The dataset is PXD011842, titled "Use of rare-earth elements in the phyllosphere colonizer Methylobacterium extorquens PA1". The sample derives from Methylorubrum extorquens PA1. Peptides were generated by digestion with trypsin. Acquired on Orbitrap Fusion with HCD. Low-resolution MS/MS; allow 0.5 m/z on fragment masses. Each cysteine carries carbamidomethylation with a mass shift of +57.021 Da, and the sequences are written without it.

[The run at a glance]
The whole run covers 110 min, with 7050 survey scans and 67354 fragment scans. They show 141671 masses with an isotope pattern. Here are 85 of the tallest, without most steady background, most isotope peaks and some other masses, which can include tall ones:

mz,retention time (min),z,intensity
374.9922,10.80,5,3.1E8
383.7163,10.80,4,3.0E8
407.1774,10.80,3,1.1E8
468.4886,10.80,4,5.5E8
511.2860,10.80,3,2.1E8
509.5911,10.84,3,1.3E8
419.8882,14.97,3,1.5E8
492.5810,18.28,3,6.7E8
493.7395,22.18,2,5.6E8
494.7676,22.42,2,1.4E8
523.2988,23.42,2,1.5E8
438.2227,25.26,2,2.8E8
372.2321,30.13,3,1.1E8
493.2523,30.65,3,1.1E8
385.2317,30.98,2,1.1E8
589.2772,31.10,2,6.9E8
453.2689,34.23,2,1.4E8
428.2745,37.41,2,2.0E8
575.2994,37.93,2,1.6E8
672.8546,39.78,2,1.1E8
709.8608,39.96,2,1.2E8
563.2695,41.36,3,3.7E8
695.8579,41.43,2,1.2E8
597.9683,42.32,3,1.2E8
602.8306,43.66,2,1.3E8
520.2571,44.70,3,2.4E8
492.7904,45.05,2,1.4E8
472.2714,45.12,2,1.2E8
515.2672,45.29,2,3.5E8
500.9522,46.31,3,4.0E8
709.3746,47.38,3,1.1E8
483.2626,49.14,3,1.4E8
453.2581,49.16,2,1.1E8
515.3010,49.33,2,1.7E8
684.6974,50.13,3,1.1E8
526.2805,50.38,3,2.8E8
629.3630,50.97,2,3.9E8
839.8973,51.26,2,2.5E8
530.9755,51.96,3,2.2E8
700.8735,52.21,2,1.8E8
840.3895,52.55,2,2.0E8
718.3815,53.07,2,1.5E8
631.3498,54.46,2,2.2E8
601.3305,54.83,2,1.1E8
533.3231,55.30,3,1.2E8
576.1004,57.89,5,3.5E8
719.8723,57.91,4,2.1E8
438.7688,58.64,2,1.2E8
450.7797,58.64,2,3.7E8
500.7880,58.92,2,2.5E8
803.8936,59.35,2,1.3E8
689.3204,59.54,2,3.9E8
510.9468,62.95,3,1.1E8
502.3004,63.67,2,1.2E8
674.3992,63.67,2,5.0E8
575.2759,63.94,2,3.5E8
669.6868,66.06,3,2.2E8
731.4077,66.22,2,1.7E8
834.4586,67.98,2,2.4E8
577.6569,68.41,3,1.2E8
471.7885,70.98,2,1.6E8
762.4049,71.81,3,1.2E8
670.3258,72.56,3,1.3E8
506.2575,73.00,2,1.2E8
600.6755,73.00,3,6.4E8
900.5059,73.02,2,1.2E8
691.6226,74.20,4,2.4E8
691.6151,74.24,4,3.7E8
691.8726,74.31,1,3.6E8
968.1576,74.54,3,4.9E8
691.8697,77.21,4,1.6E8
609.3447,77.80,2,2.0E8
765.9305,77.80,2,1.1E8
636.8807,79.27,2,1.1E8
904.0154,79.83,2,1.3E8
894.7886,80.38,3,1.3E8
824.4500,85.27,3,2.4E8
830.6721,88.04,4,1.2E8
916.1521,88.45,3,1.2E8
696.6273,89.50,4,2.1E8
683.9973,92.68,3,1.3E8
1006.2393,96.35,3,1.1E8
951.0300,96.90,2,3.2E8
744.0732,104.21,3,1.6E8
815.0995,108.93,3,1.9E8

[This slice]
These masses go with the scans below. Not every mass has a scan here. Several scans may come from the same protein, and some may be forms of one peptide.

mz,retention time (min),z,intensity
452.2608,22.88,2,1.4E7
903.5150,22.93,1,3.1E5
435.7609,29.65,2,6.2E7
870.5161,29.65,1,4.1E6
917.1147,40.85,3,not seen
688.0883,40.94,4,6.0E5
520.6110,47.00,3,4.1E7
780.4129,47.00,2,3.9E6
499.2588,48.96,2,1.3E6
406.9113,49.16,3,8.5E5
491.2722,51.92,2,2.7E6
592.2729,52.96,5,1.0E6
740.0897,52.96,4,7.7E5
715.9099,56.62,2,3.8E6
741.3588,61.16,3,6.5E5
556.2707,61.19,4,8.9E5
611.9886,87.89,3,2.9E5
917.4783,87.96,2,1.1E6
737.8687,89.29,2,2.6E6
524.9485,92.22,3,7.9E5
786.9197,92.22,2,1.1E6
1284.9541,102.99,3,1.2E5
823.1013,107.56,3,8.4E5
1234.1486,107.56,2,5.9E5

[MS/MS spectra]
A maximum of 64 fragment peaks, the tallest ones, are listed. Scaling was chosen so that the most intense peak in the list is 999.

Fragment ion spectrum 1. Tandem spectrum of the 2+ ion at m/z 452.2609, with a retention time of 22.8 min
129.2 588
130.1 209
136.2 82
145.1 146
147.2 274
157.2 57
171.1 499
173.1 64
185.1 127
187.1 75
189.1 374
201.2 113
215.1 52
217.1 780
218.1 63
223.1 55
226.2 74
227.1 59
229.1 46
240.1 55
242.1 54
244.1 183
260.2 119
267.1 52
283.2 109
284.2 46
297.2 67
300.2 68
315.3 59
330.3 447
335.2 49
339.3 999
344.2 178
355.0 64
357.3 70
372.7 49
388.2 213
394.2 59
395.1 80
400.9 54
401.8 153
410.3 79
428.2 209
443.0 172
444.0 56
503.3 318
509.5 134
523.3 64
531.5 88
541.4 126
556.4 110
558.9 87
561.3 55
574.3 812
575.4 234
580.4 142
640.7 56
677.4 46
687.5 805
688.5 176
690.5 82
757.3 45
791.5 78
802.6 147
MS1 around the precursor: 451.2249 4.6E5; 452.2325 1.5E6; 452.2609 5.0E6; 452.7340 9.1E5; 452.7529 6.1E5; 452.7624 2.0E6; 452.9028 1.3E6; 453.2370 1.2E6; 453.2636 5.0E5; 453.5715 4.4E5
Rank 1: TDLADKLK
Conf.: very strong, 99%
Source protein: S-adenosylmethionine synthase (metK, A9W731, Methylorubrum extorquens)
What each peak is: 147.2 [y(1)]; 260.2 [y(2)]; 388.2 [y(3)]; 503.3 [y(4)]; 574.3 [y(5)]; 687.5 [y(6)]; 344.2 [y(6)²⁺]; 802.6 [y(7)]; 401.8 [y(7)²⁺]; 217.1 [b(2)]; 330.3 [b(3)]; 757.3 [b(7)]; 129.2 [y(1)-H2O]; 556.4 [y(5)-H2O]; 189.1 [a(2)]; 575.4 [y(5) iso1]; 688.5 [y(6) iso1]

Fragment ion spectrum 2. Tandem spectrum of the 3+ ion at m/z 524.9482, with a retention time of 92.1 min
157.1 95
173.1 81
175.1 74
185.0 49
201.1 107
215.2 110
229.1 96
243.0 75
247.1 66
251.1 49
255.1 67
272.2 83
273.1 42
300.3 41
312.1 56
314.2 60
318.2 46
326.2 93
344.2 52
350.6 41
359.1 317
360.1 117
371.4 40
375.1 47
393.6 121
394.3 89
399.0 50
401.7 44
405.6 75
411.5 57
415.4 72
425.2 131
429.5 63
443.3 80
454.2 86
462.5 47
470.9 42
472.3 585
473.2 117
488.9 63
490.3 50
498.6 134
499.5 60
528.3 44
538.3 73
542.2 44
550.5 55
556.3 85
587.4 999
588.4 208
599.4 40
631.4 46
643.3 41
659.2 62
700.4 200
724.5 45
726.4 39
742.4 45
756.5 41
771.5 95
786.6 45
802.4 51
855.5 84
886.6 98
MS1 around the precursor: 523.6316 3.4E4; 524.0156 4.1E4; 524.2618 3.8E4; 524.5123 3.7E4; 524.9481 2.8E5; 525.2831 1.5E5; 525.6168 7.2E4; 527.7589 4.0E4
Rank 1: LETVLMDALDLSPR
Conf.: very strong, 99%
Source protein: S-adenosylmethionine synthase (metK, A9W731, Methylorubrum extorquens)
What each peak is: 175.1 [y(1)]; 272.2 [y(2)]; 359.1 [y(3)]; 472.3 [y(4)]; 587.4 [y(5)]; 700.4 [y(6)]; 771.5 [y(7)]; 886.6 [y(8)]; 243.0 [b(2)]; 344.2 [b(3)]; 443.3 [b(4)]; 556.3 [b(5)]; 802.4 [b(7)]; 157.1 [y(1)-H2O]; 454.2 [y(4)-H2O]; 326.2 [b(3)-H2O]; 425.2 [b(4)-H2O]; 538.3 [b(5)-H2O]; 855.5 [b(8)-H2O]; 215.2 [a(2)]; 473.2 [y(4) iso1]; 588.4 [y(5) iso1]

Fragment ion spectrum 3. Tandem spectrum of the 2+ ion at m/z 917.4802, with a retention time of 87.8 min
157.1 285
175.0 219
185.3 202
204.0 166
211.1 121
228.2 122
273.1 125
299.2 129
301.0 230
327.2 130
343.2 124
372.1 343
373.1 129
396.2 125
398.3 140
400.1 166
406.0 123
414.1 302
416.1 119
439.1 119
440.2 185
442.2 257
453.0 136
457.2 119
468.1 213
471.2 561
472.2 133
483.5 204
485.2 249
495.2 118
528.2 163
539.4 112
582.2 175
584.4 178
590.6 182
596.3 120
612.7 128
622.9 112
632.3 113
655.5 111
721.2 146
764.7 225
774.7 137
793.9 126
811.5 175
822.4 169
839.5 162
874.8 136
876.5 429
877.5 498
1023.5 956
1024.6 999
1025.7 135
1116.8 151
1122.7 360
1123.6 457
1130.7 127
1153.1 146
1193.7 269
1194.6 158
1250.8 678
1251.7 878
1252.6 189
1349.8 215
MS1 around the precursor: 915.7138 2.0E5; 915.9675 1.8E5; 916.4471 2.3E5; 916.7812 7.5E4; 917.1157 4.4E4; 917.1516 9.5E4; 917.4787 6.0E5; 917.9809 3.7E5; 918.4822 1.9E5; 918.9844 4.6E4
Rank 1: AINDAVGAVFPESQIFR
Conf.: very strong, 99%
Source protein: Glucose-6-phosphate 1-dehydrogenase (zwf, A0AAX3WGV1, Methylorubrum extorquens)
What each peak is: 175.0 [y(1)]; 876.5 [y(7)]; 1023.5 [y(8)]; 1122.7 [y(9)]; 1193.7 [y(10)]; 1250.8 [y(11)]; 1349.8 [y(12)]; 185.3 [b(2)]; 299.2 [b(3)]; 414.1 [b(4)]; 485.2 [b(5)]; 584.4 [b(6)]; 811.5 [b(9)]; 632.3 [y(5)-H2O]; 396.2 [b(4)-H2O]; 468.1 [b(5)-NH3]; 457.2 [a(5)]; 157.1 [a(2) or y(1)-H2O]; 1194.6 [y(10) iso1]

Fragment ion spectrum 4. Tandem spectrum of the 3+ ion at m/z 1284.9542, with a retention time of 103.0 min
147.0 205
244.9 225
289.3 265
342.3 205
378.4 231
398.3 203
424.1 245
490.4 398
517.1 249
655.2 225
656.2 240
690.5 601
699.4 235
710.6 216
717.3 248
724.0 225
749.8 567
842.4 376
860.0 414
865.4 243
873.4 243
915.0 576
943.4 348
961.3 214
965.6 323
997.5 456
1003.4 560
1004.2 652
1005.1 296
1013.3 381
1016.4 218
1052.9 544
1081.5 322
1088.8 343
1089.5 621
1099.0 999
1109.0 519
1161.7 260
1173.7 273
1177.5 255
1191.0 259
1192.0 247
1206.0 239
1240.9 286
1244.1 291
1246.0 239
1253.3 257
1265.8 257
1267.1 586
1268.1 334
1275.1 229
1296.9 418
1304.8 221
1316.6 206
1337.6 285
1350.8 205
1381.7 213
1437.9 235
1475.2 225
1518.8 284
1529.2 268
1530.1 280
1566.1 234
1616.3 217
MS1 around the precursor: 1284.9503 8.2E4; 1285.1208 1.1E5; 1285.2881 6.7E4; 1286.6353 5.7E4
Rank 1: none found

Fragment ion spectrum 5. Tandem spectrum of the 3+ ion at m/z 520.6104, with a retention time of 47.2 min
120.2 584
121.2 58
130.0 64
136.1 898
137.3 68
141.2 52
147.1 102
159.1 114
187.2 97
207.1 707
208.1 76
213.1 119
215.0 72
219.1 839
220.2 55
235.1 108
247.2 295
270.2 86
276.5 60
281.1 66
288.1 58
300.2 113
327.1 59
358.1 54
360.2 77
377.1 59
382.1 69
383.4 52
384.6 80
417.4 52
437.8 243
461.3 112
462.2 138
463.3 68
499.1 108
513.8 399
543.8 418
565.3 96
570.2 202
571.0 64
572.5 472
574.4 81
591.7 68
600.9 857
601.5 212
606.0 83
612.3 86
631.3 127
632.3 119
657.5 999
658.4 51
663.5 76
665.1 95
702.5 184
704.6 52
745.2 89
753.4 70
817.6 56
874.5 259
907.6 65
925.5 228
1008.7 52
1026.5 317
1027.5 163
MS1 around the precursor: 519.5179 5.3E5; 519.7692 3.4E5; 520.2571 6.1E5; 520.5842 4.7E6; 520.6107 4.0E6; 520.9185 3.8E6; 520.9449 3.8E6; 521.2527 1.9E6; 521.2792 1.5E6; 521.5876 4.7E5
Rank 1: FVIGGPDGDAGLTGRK
Conf.: very strong, 99%
Source protein: S-adenosylmethionine synthase (metK, A9W731, Methylorubrum extorquens)
What each peak is: 147.1 [y(1)]; 461.3 [y(4)]; 574.4 [y(5)]; 631.3 [y(6)]; 702.5 [y(7)]; 817.6 [y(8)]; 874.5 [y(9)]; 437.8 [y(9)²⁺]; 543.8 [y(11)²⁺]; 572.5 [y(12)²⁺]; 657.5 [y(14)²⁺]; 247.2 [b(2)]; 417.4 [b(4)]; 130.0 [y(1)-NH3]; 219.1 [a(2)]; 600.9 [y(13)²⁺ or b(13)²⁺]; 120.2 [imm. F]

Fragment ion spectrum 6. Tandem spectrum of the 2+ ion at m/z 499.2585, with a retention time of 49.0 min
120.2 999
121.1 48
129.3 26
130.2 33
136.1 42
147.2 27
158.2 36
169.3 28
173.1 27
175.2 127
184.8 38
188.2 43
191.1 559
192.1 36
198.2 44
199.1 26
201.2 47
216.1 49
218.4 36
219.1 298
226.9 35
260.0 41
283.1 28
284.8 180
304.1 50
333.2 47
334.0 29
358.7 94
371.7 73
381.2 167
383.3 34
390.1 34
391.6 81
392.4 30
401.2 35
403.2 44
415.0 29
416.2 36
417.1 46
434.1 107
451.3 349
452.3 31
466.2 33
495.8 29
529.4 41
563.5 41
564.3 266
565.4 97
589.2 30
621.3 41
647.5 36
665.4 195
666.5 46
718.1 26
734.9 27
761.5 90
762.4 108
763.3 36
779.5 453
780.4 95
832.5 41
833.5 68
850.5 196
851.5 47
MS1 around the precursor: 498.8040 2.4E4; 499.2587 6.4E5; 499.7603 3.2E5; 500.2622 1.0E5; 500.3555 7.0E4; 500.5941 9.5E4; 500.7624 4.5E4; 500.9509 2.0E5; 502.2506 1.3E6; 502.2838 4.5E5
Rank 1: FANTIFER
Conf.: very strong, 99%
Source protein: Glucose-6-phosphate 1-dehydrogenase (zwf, A0AAX3WGV1, Methylorubrum extorquens)
What each peak is: 175.2 [y(1)]; 304.1 [y(2)]; 451.3 [y(3)]; 564.3 [y(4)]; 665.4 [y(5)]; 779.5 [y(6)]; 850.5 [y(7)]; 219.1 [b(2)]; 333.2 [b(3)]; 158.2 [y(1)-NH3]; 761.5 [y(6)-H2O]; 762.4 [y(6)-NH3]; 381.2 [y(6)-H2O²⁺]; 832.5 [y(7)-H2O]; 833.5 [y(7)-NH3]; 201.2 [b(2)-H2O]; 416.2 [b(4)-H2O]; 529.4 [b(5)-H2O]; 191.1 [a(2)]; 452.3 [y(3) iso1]; 565.4 [y(4) iso1]; 763.3 [y(6)-NH3 iso1]; 780.4 [y(6) iso1]; 851.5 [y(7) iso1]

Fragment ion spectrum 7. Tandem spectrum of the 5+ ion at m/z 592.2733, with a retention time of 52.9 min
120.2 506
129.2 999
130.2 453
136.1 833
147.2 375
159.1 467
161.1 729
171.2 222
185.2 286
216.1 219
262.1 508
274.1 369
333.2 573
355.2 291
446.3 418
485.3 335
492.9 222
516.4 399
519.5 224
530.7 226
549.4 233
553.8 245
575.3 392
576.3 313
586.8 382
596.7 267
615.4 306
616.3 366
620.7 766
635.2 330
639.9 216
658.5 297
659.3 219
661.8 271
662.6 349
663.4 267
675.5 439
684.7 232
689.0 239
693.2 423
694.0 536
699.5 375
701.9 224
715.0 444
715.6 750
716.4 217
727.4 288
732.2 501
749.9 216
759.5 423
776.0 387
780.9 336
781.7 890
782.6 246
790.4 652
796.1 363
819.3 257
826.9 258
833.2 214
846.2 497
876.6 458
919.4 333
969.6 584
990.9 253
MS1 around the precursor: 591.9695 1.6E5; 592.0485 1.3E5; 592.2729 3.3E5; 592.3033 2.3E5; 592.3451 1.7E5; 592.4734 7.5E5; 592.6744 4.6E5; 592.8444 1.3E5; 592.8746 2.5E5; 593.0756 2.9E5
Rank 1: TSAYGHFGREPDADGGFSWEKTDLADK
Conf.: very strong, 99%
Source protein: S-adenosylmethionine synthase (metK, A9W731, Methylorubrum extorquens)
What each peak is: 147.2 [y(1)]; 262.1 [y(2)]; 333.2 [y(3)]; 446.3 [y(4)]; 790.4 [y(7)]; 919.4 [y(8)]; 596.7 [y(10)²⁺]; 727.4 [y(13)²⁺]; 990.9 [y(18)²⁺]; 732.2 [y(20)³⁺]; 826.9 [y(22)³⁺]; 781.7 [b(15)²⁺]; 161.1 [a(2)]; 120.2 [imm. F]; 136.1 [imm. Y]; 159.1 [imm. W]

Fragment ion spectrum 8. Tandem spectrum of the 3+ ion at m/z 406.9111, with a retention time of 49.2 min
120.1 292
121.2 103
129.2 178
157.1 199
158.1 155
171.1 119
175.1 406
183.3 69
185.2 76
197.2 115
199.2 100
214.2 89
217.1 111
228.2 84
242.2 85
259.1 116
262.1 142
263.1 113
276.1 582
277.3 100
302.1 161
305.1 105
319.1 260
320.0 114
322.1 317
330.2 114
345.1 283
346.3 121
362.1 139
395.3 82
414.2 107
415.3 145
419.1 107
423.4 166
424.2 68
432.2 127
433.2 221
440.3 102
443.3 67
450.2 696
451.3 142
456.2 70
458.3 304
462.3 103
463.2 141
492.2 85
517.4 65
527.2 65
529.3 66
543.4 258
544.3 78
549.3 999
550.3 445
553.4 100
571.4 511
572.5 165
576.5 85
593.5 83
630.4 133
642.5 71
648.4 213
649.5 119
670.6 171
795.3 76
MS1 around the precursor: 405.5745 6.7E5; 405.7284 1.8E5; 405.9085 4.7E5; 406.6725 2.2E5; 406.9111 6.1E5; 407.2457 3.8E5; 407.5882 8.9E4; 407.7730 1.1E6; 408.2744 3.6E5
Rank 1: KLSEIVVQFR
Conf.: very strong, 99%
Source protein: Glucose-6-phosphate 1-dehydrogenase (zwf, A0AAX3WGV1, Methylorubrum extorquens)
What each peak is: 175.1 [y(1)]; 322.1 [y(2)]; 450.2 [y(3)]; 549.3 [y(4)]; 648.4 [y(5)]; 242.2 [b(2)]; 458.3 [b(4)]; 571.4 [b(5)]; 157.1 [y(1)-H2O]; 305.1 [y(2)-NH3]; 432.2 [y(3)-H2O]; 553.4 [b(5)-H2O]; 214.2 [a(2)]; 440.3 [b(4)-H2O or b(8)-H2O²⁺]; 120.1 [imm. F]; 451.3 [y(3) iso1]; 550.3 [y(4) iso1]; 572.5 [b(5) iso1]; 649.5 [y(5) iso1]

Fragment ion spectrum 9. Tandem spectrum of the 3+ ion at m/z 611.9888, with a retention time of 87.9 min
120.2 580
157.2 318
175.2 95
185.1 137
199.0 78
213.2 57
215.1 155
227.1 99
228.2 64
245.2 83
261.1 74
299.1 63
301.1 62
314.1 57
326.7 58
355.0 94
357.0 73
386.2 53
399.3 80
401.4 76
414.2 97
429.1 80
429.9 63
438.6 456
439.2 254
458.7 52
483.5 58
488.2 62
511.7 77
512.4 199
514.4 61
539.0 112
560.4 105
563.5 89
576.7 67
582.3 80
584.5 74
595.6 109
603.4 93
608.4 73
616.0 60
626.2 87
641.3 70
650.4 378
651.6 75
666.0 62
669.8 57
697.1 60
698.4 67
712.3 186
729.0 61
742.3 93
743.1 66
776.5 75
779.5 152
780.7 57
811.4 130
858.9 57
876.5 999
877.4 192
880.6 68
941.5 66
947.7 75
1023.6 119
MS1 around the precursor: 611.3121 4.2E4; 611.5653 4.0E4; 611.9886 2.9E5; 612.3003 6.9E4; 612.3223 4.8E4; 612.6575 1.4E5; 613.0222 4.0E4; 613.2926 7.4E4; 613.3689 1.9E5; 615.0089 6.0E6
Same neutral mass as scan 3, in a different charge state and at about the same time. Shared peaks include scan 3's b(2), b(3), b(4), b(9), y(1), y(7) and y(8).
Rank 1: AINDAVGAVFPESQIFR
Conf.: very strong, 99%
Source protein: Glucose-6-phosphate 1-dehydrogenase (zwf, A0AAX3WGV1, Methylorubrum extorquens)
What each peak is: 175.2 [y(1)]; 563.5 [y(4)]; 650.4 [y(5)]; 779.5 [y(6)]; 876.5 [y(7)]; 438.6 [y(7)²⁺]; 1023.6 [y(8)]; 512.4 [y(8)²⁺]; 626.2 [y(11)²⁺]; 185.1 [b(2)]; 299.1 [b(3)]; 414.2 [b(4)]; 641.3 [b(7)]; 712.3 [b(8)]; 811.4 [b(9)]; 157.2 [a(2) or y(1)-H2O]; 120.2 [imm. F]; 651.6 [y(5) iso1]; 877.4 [y(7) iso1]

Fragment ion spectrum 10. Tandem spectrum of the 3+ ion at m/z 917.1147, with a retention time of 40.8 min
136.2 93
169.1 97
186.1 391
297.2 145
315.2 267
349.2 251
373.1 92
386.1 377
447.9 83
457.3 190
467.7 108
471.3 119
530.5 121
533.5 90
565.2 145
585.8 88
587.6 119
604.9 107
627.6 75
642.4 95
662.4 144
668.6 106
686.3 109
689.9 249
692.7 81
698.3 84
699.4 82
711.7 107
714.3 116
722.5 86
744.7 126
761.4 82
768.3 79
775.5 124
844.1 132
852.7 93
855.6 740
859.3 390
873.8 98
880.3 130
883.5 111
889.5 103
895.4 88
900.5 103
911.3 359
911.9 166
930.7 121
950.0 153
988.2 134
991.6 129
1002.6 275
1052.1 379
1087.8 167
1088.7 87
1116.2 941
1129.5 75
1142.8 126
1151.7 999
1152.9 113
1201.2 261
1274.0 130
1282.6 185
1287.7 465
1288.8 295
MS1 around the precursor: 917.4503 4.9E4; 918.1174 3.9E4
Rank 1: GQYVAGAVSGRPVESYHTDLGSNAASR
Conf.: very strong, 99%
Source protein: Glucose-6-phosphate 1-dehydrogenase (zwf, A0AAX3WGV1, Methylorubrum extorquens)
What each peak is: 662.4 [y(7)]; 775.5 [y(8)]; 991.6 [y(10)]; 689.9 [y(13)²⁺]; 852.7 [y(16)²⁺]; 1002.6 [y(19)²⁺]; 1052.1 [y(20)²⁺]; 1087.8 [y(21)²⁺]; 1116.2 [y(22)²⁺]; 1151.7 [y(23)²⁺]; 768.3 [y(23)³⁺]; 1201.2 [y(24)²⁺]; 1282.6 [y(25)²⁺]; 855.6 [y(25)³⁺]; 186.1 [b(2)]; 349.2 [b(3)]; 686.3 [b(14)²⁺]; 880.3 [b(17)²⁺]; 988.2 [b(19)²⁺]; 859.3 [b(26)³⁺]; 1142.8 [y(23)-H2O²⁺]; 169.1 [b(2)-NH3]; 930.7 [y(17)²⁺ or b(18)²⁺]; 911.3 [parent-H2O³⁺]; 136.2 [imm. Y]

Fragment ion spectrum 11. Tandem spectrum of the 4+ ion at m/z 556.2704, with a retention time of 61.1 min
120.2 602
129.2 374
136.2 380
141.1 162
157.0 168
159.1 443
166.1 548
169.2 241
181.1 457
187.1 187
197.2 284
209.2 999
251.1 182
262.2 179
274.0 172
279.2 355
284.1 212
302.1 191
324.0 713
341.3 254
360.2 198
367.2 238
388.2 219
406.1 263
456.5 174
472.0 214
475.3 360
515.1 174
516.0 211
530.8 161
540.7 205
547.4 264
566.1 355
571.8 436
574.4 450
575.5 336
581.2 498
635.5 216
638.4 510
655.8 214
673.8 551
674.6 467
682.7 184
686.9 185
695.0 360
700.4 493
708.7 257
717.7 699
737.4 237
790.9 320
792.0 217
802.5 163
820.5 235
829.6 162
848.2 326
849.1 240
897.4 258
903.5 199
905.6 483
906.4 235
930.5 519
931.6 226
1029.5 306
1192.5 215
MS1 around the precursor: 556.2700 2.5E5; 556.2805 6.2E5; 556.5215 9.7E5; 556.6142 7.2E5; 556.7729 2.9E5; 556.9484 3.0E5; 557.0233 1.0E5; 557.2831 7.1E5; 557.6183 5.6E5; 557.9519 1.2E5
Against scan 1, this peptide measures about 1318.55 Da heavier. The peaks in common include scan 1's y(3), y(5) and y(7).
Rank 1: EPDADGGFSWEKTDLADKLK
Conf.: very strong, 99%
Source protein: S-adenosylmethionine synthase (metK, A9W731, Methylorubrum extorquens)
What each peak is: 388.2 [y(3)]; 574.4 [y(5)]; 802.5 [y(7)]; 903.5 [y(8)]; 581.2 [y(10)²⁺]; 673.8 [y(11)²⁺]; 717.7 [y(12)²⁺]; 790.9 [y(13)²⁺]; 848.2 [y(15)²⁺]; 905.6 [y(16)²⁺]; 120.2 [imm. F]; 159.1 [imm. W]

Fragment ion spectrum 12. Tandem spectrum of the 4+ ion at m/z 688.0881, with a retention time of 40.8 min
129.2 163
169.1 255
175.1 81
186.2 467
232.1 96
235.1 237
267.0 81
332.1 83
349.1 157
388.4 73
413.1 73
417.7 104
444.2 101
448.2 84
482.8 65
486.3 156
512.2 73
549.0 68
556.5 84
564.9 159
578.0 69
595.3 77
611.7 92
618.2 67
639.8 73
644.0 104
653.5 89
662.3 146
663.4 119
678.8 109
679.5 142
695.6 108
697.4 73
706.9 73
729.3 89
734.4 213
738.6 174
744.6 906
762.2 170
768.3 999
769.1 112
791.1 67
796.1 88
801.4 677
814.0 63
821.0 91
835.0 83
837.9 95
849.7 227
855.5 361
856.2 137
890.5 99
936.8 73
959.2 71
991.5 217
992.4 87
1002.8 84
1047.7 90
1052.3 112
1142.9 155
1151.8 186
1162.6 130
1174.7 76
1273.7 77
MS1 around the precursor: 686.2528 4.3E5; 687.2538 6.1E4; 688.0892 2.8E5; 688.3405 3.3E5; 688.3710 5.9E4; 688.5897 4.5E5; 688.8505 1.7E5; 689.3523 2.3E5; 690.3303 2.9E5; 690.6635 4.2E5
The same neutral mass as scan 10, at another charge and at about the same time. Recurring here: scan 10's b(3), y(7), y(10), y(19)²⁺, y(20)²⁺, y(23)²⁺, y(23)³⁺ and y(25)³⁺.
Rank 1: GQYVAGAVSGRPVESYHTDLGSNAASR
Conf.: very strong, 99%
Source protein: Glucose-6-phosphate 1-dehydrogenase (zwf, A0AAX3WGV1, Methylorubrum extorquens)
What each peak is: 175.1 [y(1)]; 662.3 [y(7)]; 388.4 [y(8)²⁺]; 991.5 [y(10)]; 564.9 [y(11)²⁺]; 959.2 [y(18)²⁺]; 639.8 [y(18)³⁺]; 1002.8 [y(19)²⁺]; 1052.3 [y(20)²⁺]; 744.6 [y(22)³⁺]; 1151.8 [y(23)²⁺]; 768.3 [y(23)³⁺]; 801.4 [y(24)³⁺]; 855.5 [y(25)³⁺]; 186.2 [b(2)]; 349.1 [b(3)]; 448.2 [b(4)]; 169.1 [b(2)-NH3]; 729.3 [b(8)-NH3]; 332.1 [b(3)-NH3 or y(7)²⁺]; 890.5 [y(9) or b(10)]; 992.4 [y(10) iso1]

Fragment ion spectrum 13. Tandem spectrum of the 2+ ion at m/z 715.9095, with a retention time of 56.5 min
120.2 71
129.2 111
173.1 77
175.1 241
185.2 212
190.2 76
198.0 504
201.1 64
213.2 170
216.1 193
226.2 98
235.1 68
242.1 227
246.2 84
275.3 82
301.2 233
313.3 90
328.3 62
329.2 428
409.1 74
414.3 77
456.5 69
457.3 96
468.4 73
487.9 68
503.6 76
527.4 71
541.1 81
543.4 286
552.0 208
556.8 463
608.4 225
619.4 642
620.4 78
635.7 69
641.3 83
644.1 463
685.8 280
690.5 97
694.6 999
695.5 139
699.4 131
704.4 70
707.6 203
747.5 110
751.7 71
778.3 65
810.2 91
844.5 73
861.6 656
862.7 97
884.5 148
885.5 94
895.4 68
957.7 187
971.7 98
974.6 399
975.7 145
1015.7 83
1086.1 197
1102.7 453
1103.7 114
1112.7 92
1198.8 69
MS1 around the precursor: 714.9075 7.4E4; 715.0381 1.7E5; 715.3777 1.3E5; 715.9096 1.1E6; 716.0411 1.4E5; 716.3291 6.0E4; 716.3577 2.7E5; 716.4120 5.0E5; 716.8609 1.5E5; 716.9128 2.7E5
Rank 1: [Carbamyl]-TALQLNKPIYAR
Conf.: strong, 85%
Source protein: S-adenosylmethionine synthase (metK, A9W731, Methylorubrum extorquens)
What each peak is: 175.1 [y(1)]; 246.2 [y(2)]; 409.1 [y(3)]; 619.4 [y(5)]; 747.5 [y(6)]; 861.6 [y(7)]; 974.6 [y(8)]; 487.9 [y(8)²⁺]; 1102.7 [y(9)]; 552.0 [y(9)²⁺]; 608.4 [y(10)²⁺]; 644.1 [y(11)²⁺]; 216.1 [b(2)]; 329.2 [b(3)]; 457.3 [b(4)]; 844.5 [y(7)-NH3]; 1198.8 [y(10)-NH3]; 198.0 [b(2)-H2O]; 301.2 [a(3)]; 620.4 [y(5) iso1]; 862.7 [y(7) iso1]; 975.7 [y(8) iso1]; 1103.7 [y(9) iso1]

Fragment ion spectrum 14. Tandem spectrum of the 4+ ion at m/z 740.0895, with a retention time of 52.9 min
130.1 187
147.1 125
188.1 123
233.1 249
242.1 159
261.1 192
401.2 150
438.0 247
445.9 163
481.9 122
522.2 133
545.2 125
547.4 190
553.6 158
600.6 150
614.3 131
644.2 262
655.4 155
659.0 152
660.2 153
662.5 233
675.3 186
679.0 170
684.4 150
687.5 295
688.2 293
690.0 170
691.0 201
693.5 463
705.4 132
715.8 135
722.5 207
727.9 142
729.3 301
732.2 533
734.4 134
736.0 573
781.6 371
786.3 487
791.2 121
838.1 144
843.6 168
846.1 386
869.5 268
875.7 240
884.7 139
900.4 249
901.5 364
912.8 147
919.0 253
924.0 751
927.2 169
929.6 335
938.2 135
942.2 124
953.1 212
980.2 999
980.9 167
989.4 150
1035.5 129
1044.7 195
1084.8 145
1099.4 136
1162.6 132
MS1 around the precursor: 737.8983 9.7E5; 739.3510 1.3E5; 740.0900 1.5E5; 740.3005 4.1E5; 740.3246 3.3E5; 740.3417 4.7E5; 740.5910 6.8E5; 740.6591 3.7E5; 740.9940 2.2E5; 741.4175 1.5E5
The same neutral mass as scan 7, in a different charge state and at about the same time. Recurring here: that scan's b(15)²⁺, y(1) and y(20)³⁺.
Rank 1: TSAYGHFGREPDADGGFSWEKTDLADK
Conf.: very strong, 99%
Source protein: S-adenosylmethionine synthase (metK, A9W731, Methylorubrum extorquens)
What each peak is: 147.1 [y(1)]; 547.4 [y(15)³⁺]; 732.2 [y(20)³⁺]; 846.1 [y(23)³⁺]; 900.4 [y(24)³⁺]; 924.0 [y(25)³⁺]; 781.6 [b(15)²⁺]; 1084.8 [b(20)²⁺]; 130.1 [y(1)-NH3]; 901.5 [y(8)-H2O]; 242.1 [b(3)-H2O]; 553.6 [y(9)²⁺ or b(10)²⁺]

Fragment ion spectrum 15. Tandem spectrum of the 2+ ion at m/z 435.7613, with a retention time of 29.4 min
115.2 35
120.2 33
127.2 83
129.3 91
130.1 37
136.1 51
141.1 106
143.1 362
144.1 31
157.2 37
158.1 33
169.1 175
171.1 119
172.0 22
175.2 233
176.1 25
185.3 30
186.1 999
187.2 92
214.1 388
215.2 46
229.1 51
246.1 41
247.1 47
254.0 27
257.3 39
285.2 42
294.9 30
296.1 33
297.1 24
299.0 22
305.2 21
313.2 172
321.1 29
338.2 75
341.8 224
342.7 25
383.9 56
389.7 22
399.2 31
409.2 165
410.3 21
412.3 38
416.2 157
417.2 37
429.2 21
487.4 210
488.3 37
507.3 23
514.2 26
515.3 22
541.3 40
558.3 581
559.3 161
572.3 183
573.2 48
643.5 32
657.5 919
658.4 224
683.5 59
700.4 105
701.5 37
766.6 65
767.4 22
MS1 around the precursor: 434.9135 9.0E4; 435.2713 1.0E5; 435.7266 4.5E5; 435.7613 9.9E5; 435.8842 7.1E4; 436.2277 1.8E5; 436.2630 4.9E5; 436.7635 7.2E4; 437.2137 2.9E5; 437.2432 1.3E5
Rank 1: NVVAAGLAR
Conf.: very strong, 99%
Source protein: S-adenosylmethionine synthase (metK, A9W731, Methylorubrum extorquens)
What each peak is: 175.2 [y(1)]; 246.1 [y(2)]; 416.2 [y(4)]; 487.4 [y(5)]; 558.3 [y(6)]; 657.5 [y(7)]; 214.1 [b(2)]; 313.2 [b(3)]; 157.2 [y(1)-H2O]; 229.1 [y(2)-NH3]; 541.3 [y(6)-NH3]; 296.1 [b(3)-NH3]; 186.1 [a(2)]; 285.2 [a(3)]; 417.2 [y(4) iso1]; 488.3 [y(5) iso1]; 559.3 [y(6) iso1]; 658.4 [y(7) iso1]

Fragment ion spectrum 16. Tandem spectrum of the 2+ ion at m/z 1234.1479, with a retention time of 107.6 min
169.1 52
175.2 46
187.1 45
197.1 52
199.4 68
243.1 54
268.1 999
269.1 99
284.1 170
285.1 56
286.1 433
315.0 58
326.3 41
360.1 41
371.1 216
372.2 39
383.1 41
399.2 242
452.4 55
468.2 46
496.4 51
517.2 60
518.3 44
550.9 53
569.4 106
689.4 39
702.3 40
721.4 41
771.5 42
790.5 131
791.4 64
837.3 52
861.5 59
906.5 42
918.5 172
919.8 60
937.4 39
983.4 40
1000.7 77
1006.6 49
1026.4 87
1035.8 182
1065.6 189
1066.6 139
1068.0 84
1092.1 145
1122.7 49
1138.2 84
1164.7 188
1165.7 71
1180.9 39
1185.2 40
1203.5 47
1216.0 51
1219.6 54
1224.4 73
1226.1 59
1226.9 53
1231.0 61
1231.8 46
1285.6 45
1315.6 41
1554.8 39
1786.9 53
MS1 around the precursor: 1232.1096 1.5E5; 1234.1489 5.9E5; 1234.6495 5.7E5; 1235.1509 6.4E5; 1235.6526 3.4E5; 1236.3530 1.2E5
Rank 1: ATIIPVSPFDYVVFGATGDLTQR
Conf.: very strong, 99%
Source protein: Glucose-6-phosphate 1-dehydrogenase (zwf, A0AAX3WGV1, Methylorubrum extorquens)
What each peak is: 175.2 [y(1)]; 517.2 [y(4)]; 689.4 [y(6)]; 790.5 [y(7)]; 861.5 [y(8)]; 918.5 [y(9)]; 1065.6 [y(10)]; 1164.7 [y(11)]; 771.5 [y(14)²⁺]; 286.1 [b(3)]; 399.2 [b(4)]; 496.4 [b(5)]; 268.1 [b(3)-H2O]; 1285.6 [b(12)-H2O]; 371.1 [a(4)]; 1026.4 [y(19)-H2O²⁺ or y(19)-NH3²⁺]; 791.4 [y(7) iso1]; 1066.6 [y(10) iso1]; 1165.7 [y(11) iso1]

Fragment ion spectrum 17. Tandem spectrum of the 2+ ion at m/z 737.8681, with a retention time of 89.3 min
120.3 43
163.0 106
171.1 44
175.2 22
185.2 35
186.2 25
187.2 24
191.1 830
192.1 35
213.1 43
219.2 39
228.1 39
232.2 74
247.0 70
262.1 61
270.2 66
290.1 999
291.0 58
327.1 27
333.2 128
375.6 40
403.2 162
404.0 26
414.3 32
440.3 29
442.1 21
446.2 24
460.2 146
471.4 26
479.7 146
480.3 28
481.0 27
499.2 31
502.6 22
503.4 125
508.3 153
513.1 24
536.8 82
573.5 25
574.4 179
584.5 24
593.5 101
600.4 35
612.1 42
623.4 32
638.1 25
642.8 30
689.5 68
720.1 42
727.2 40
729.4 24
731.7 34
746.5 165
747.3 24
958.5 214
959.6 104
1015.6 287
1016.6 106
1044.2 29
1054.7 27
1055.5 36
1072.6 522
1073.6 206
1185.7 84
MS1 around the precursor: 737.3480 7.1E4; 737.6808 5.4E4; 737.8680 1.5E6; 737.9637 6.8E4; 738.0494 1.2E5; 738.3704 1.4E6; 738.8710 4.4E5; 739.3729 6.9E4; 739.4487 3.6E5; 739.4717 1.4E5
Rank 1: [Carbamyl]-FVIGGPDGDAGLTGR
Conf.: strong, 90%
Source protein: S-adenosylmethionine synthase (metK, A9W731, Methylorubrum extorquens)
What each peak is: 175.2 [y(1)]; 232.2 [y(2)]; 333.2 [y(3)]; 446.2 [y(4)]; 503.4 [y(5)]; 574.4 [y(6)]; 689.5 [y(7)]; 746.5 [y(8)]; 958.5 [y(10)]; 479.7 [y(10)²⁺]; 1015.6 [y(11)]; 508.3 [y(11)²⁺]; 1072.6 [y(12)]; 536.8 [y(12)²⁺]; 1185.7 [y(13)]; 593.5 [y(13)²⁺]; 191.1 [b(1)]; 290.1 [b(2)]; 403.2 [b(3)]; 460.2 [b(4)]; 1055.5 [y(12)-NH3]; 163.0 [a(1)]; 120.3 [imm. F]; 404.0 [b(3) iso1]; 747.3 [y(8) iso1]; 959.6 [y(10) iso1]; 1016.6 [y(11) iso1]; 1073.6 [y(12) iso1]

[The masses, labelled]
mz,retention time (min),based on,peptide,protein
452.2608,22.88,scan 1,TDLADKLK,metK
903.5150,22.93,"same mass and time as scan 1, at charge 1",TDLADKLK,metK
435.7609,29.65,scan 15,NVVAAGLAR,metK
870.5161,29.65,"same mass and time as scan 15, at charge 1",NVVAAGLAR,metK
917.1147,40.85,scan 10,GQYVAGAVSGRPVESYHTDLGSNAASR,zwf
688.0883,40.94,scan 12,GQYVAGAVSGRPVESYHTDLGSNAASR,zwf
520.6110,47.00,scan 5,FVIGGPDGDAGLTGRK,metK
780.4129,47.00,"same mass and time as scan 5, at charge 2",FVIGGPDGDAGLTGRK,metK
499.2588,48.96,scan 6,FANTIFER,zwf
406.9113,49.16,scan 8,KLSEIVVQFR,zwf
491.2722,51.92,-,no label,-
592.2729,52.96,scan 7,TSAYGHFGREPDADGGFSWEKTDLADK,metK
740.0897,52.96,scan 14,TSAYGHFGREPDADGGFSWEKTDLADK,metK
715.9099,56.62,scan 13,[Carbamyl]-TALQLNKPIYAR,metK
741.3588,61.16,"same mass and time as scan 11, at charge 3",EPDADGGFSWEKTDLADKLK,metK
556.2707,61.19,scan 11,EPDADGGFSWEKTDLADKLK,metK
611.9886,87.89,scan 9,AINDAVGAVFPESQIFR,zwf
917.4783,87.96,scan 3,AINDAVGAVFPESQIFR,zwf
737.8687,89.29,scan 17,[Carbamyl]-FVIGGPDGDAGLTGR,metK
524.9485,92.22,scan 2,LETVLMDALDLSPR,metK
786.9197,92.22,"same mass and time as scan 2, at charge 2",LETVLMDALDLSPR,metK
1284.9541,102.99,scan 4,no label,-
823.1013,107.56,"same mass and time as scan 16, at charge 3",ATIIPVSPFDYVVFGATGDLTQR,zwf
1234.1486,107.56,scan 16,ATIIPVSPFDYVVFGATGDLTQR,zwf

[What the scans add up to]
- Scans 1, 2, 5, 7, 11, 13, 14, 15 and 17: 8 peptides of S-adenosylmethionine synthase (metK, A9W731, Methylorubrum extorquens). These scans cover residues 236-251, 290-298, 331-344 and 348-388 of its 391 residues.
- Scans 3, 6, 8, 9, 10, 12 and 16: 5 peptides of Glucose-6-phosphate 1-dehydrogenase (zwf, A0AAX3WGV1, Methylorubrum extorquens). These scans cover residues 2-24, 160-176, 194-201, 288-314 and 346-355 of its 492 residues.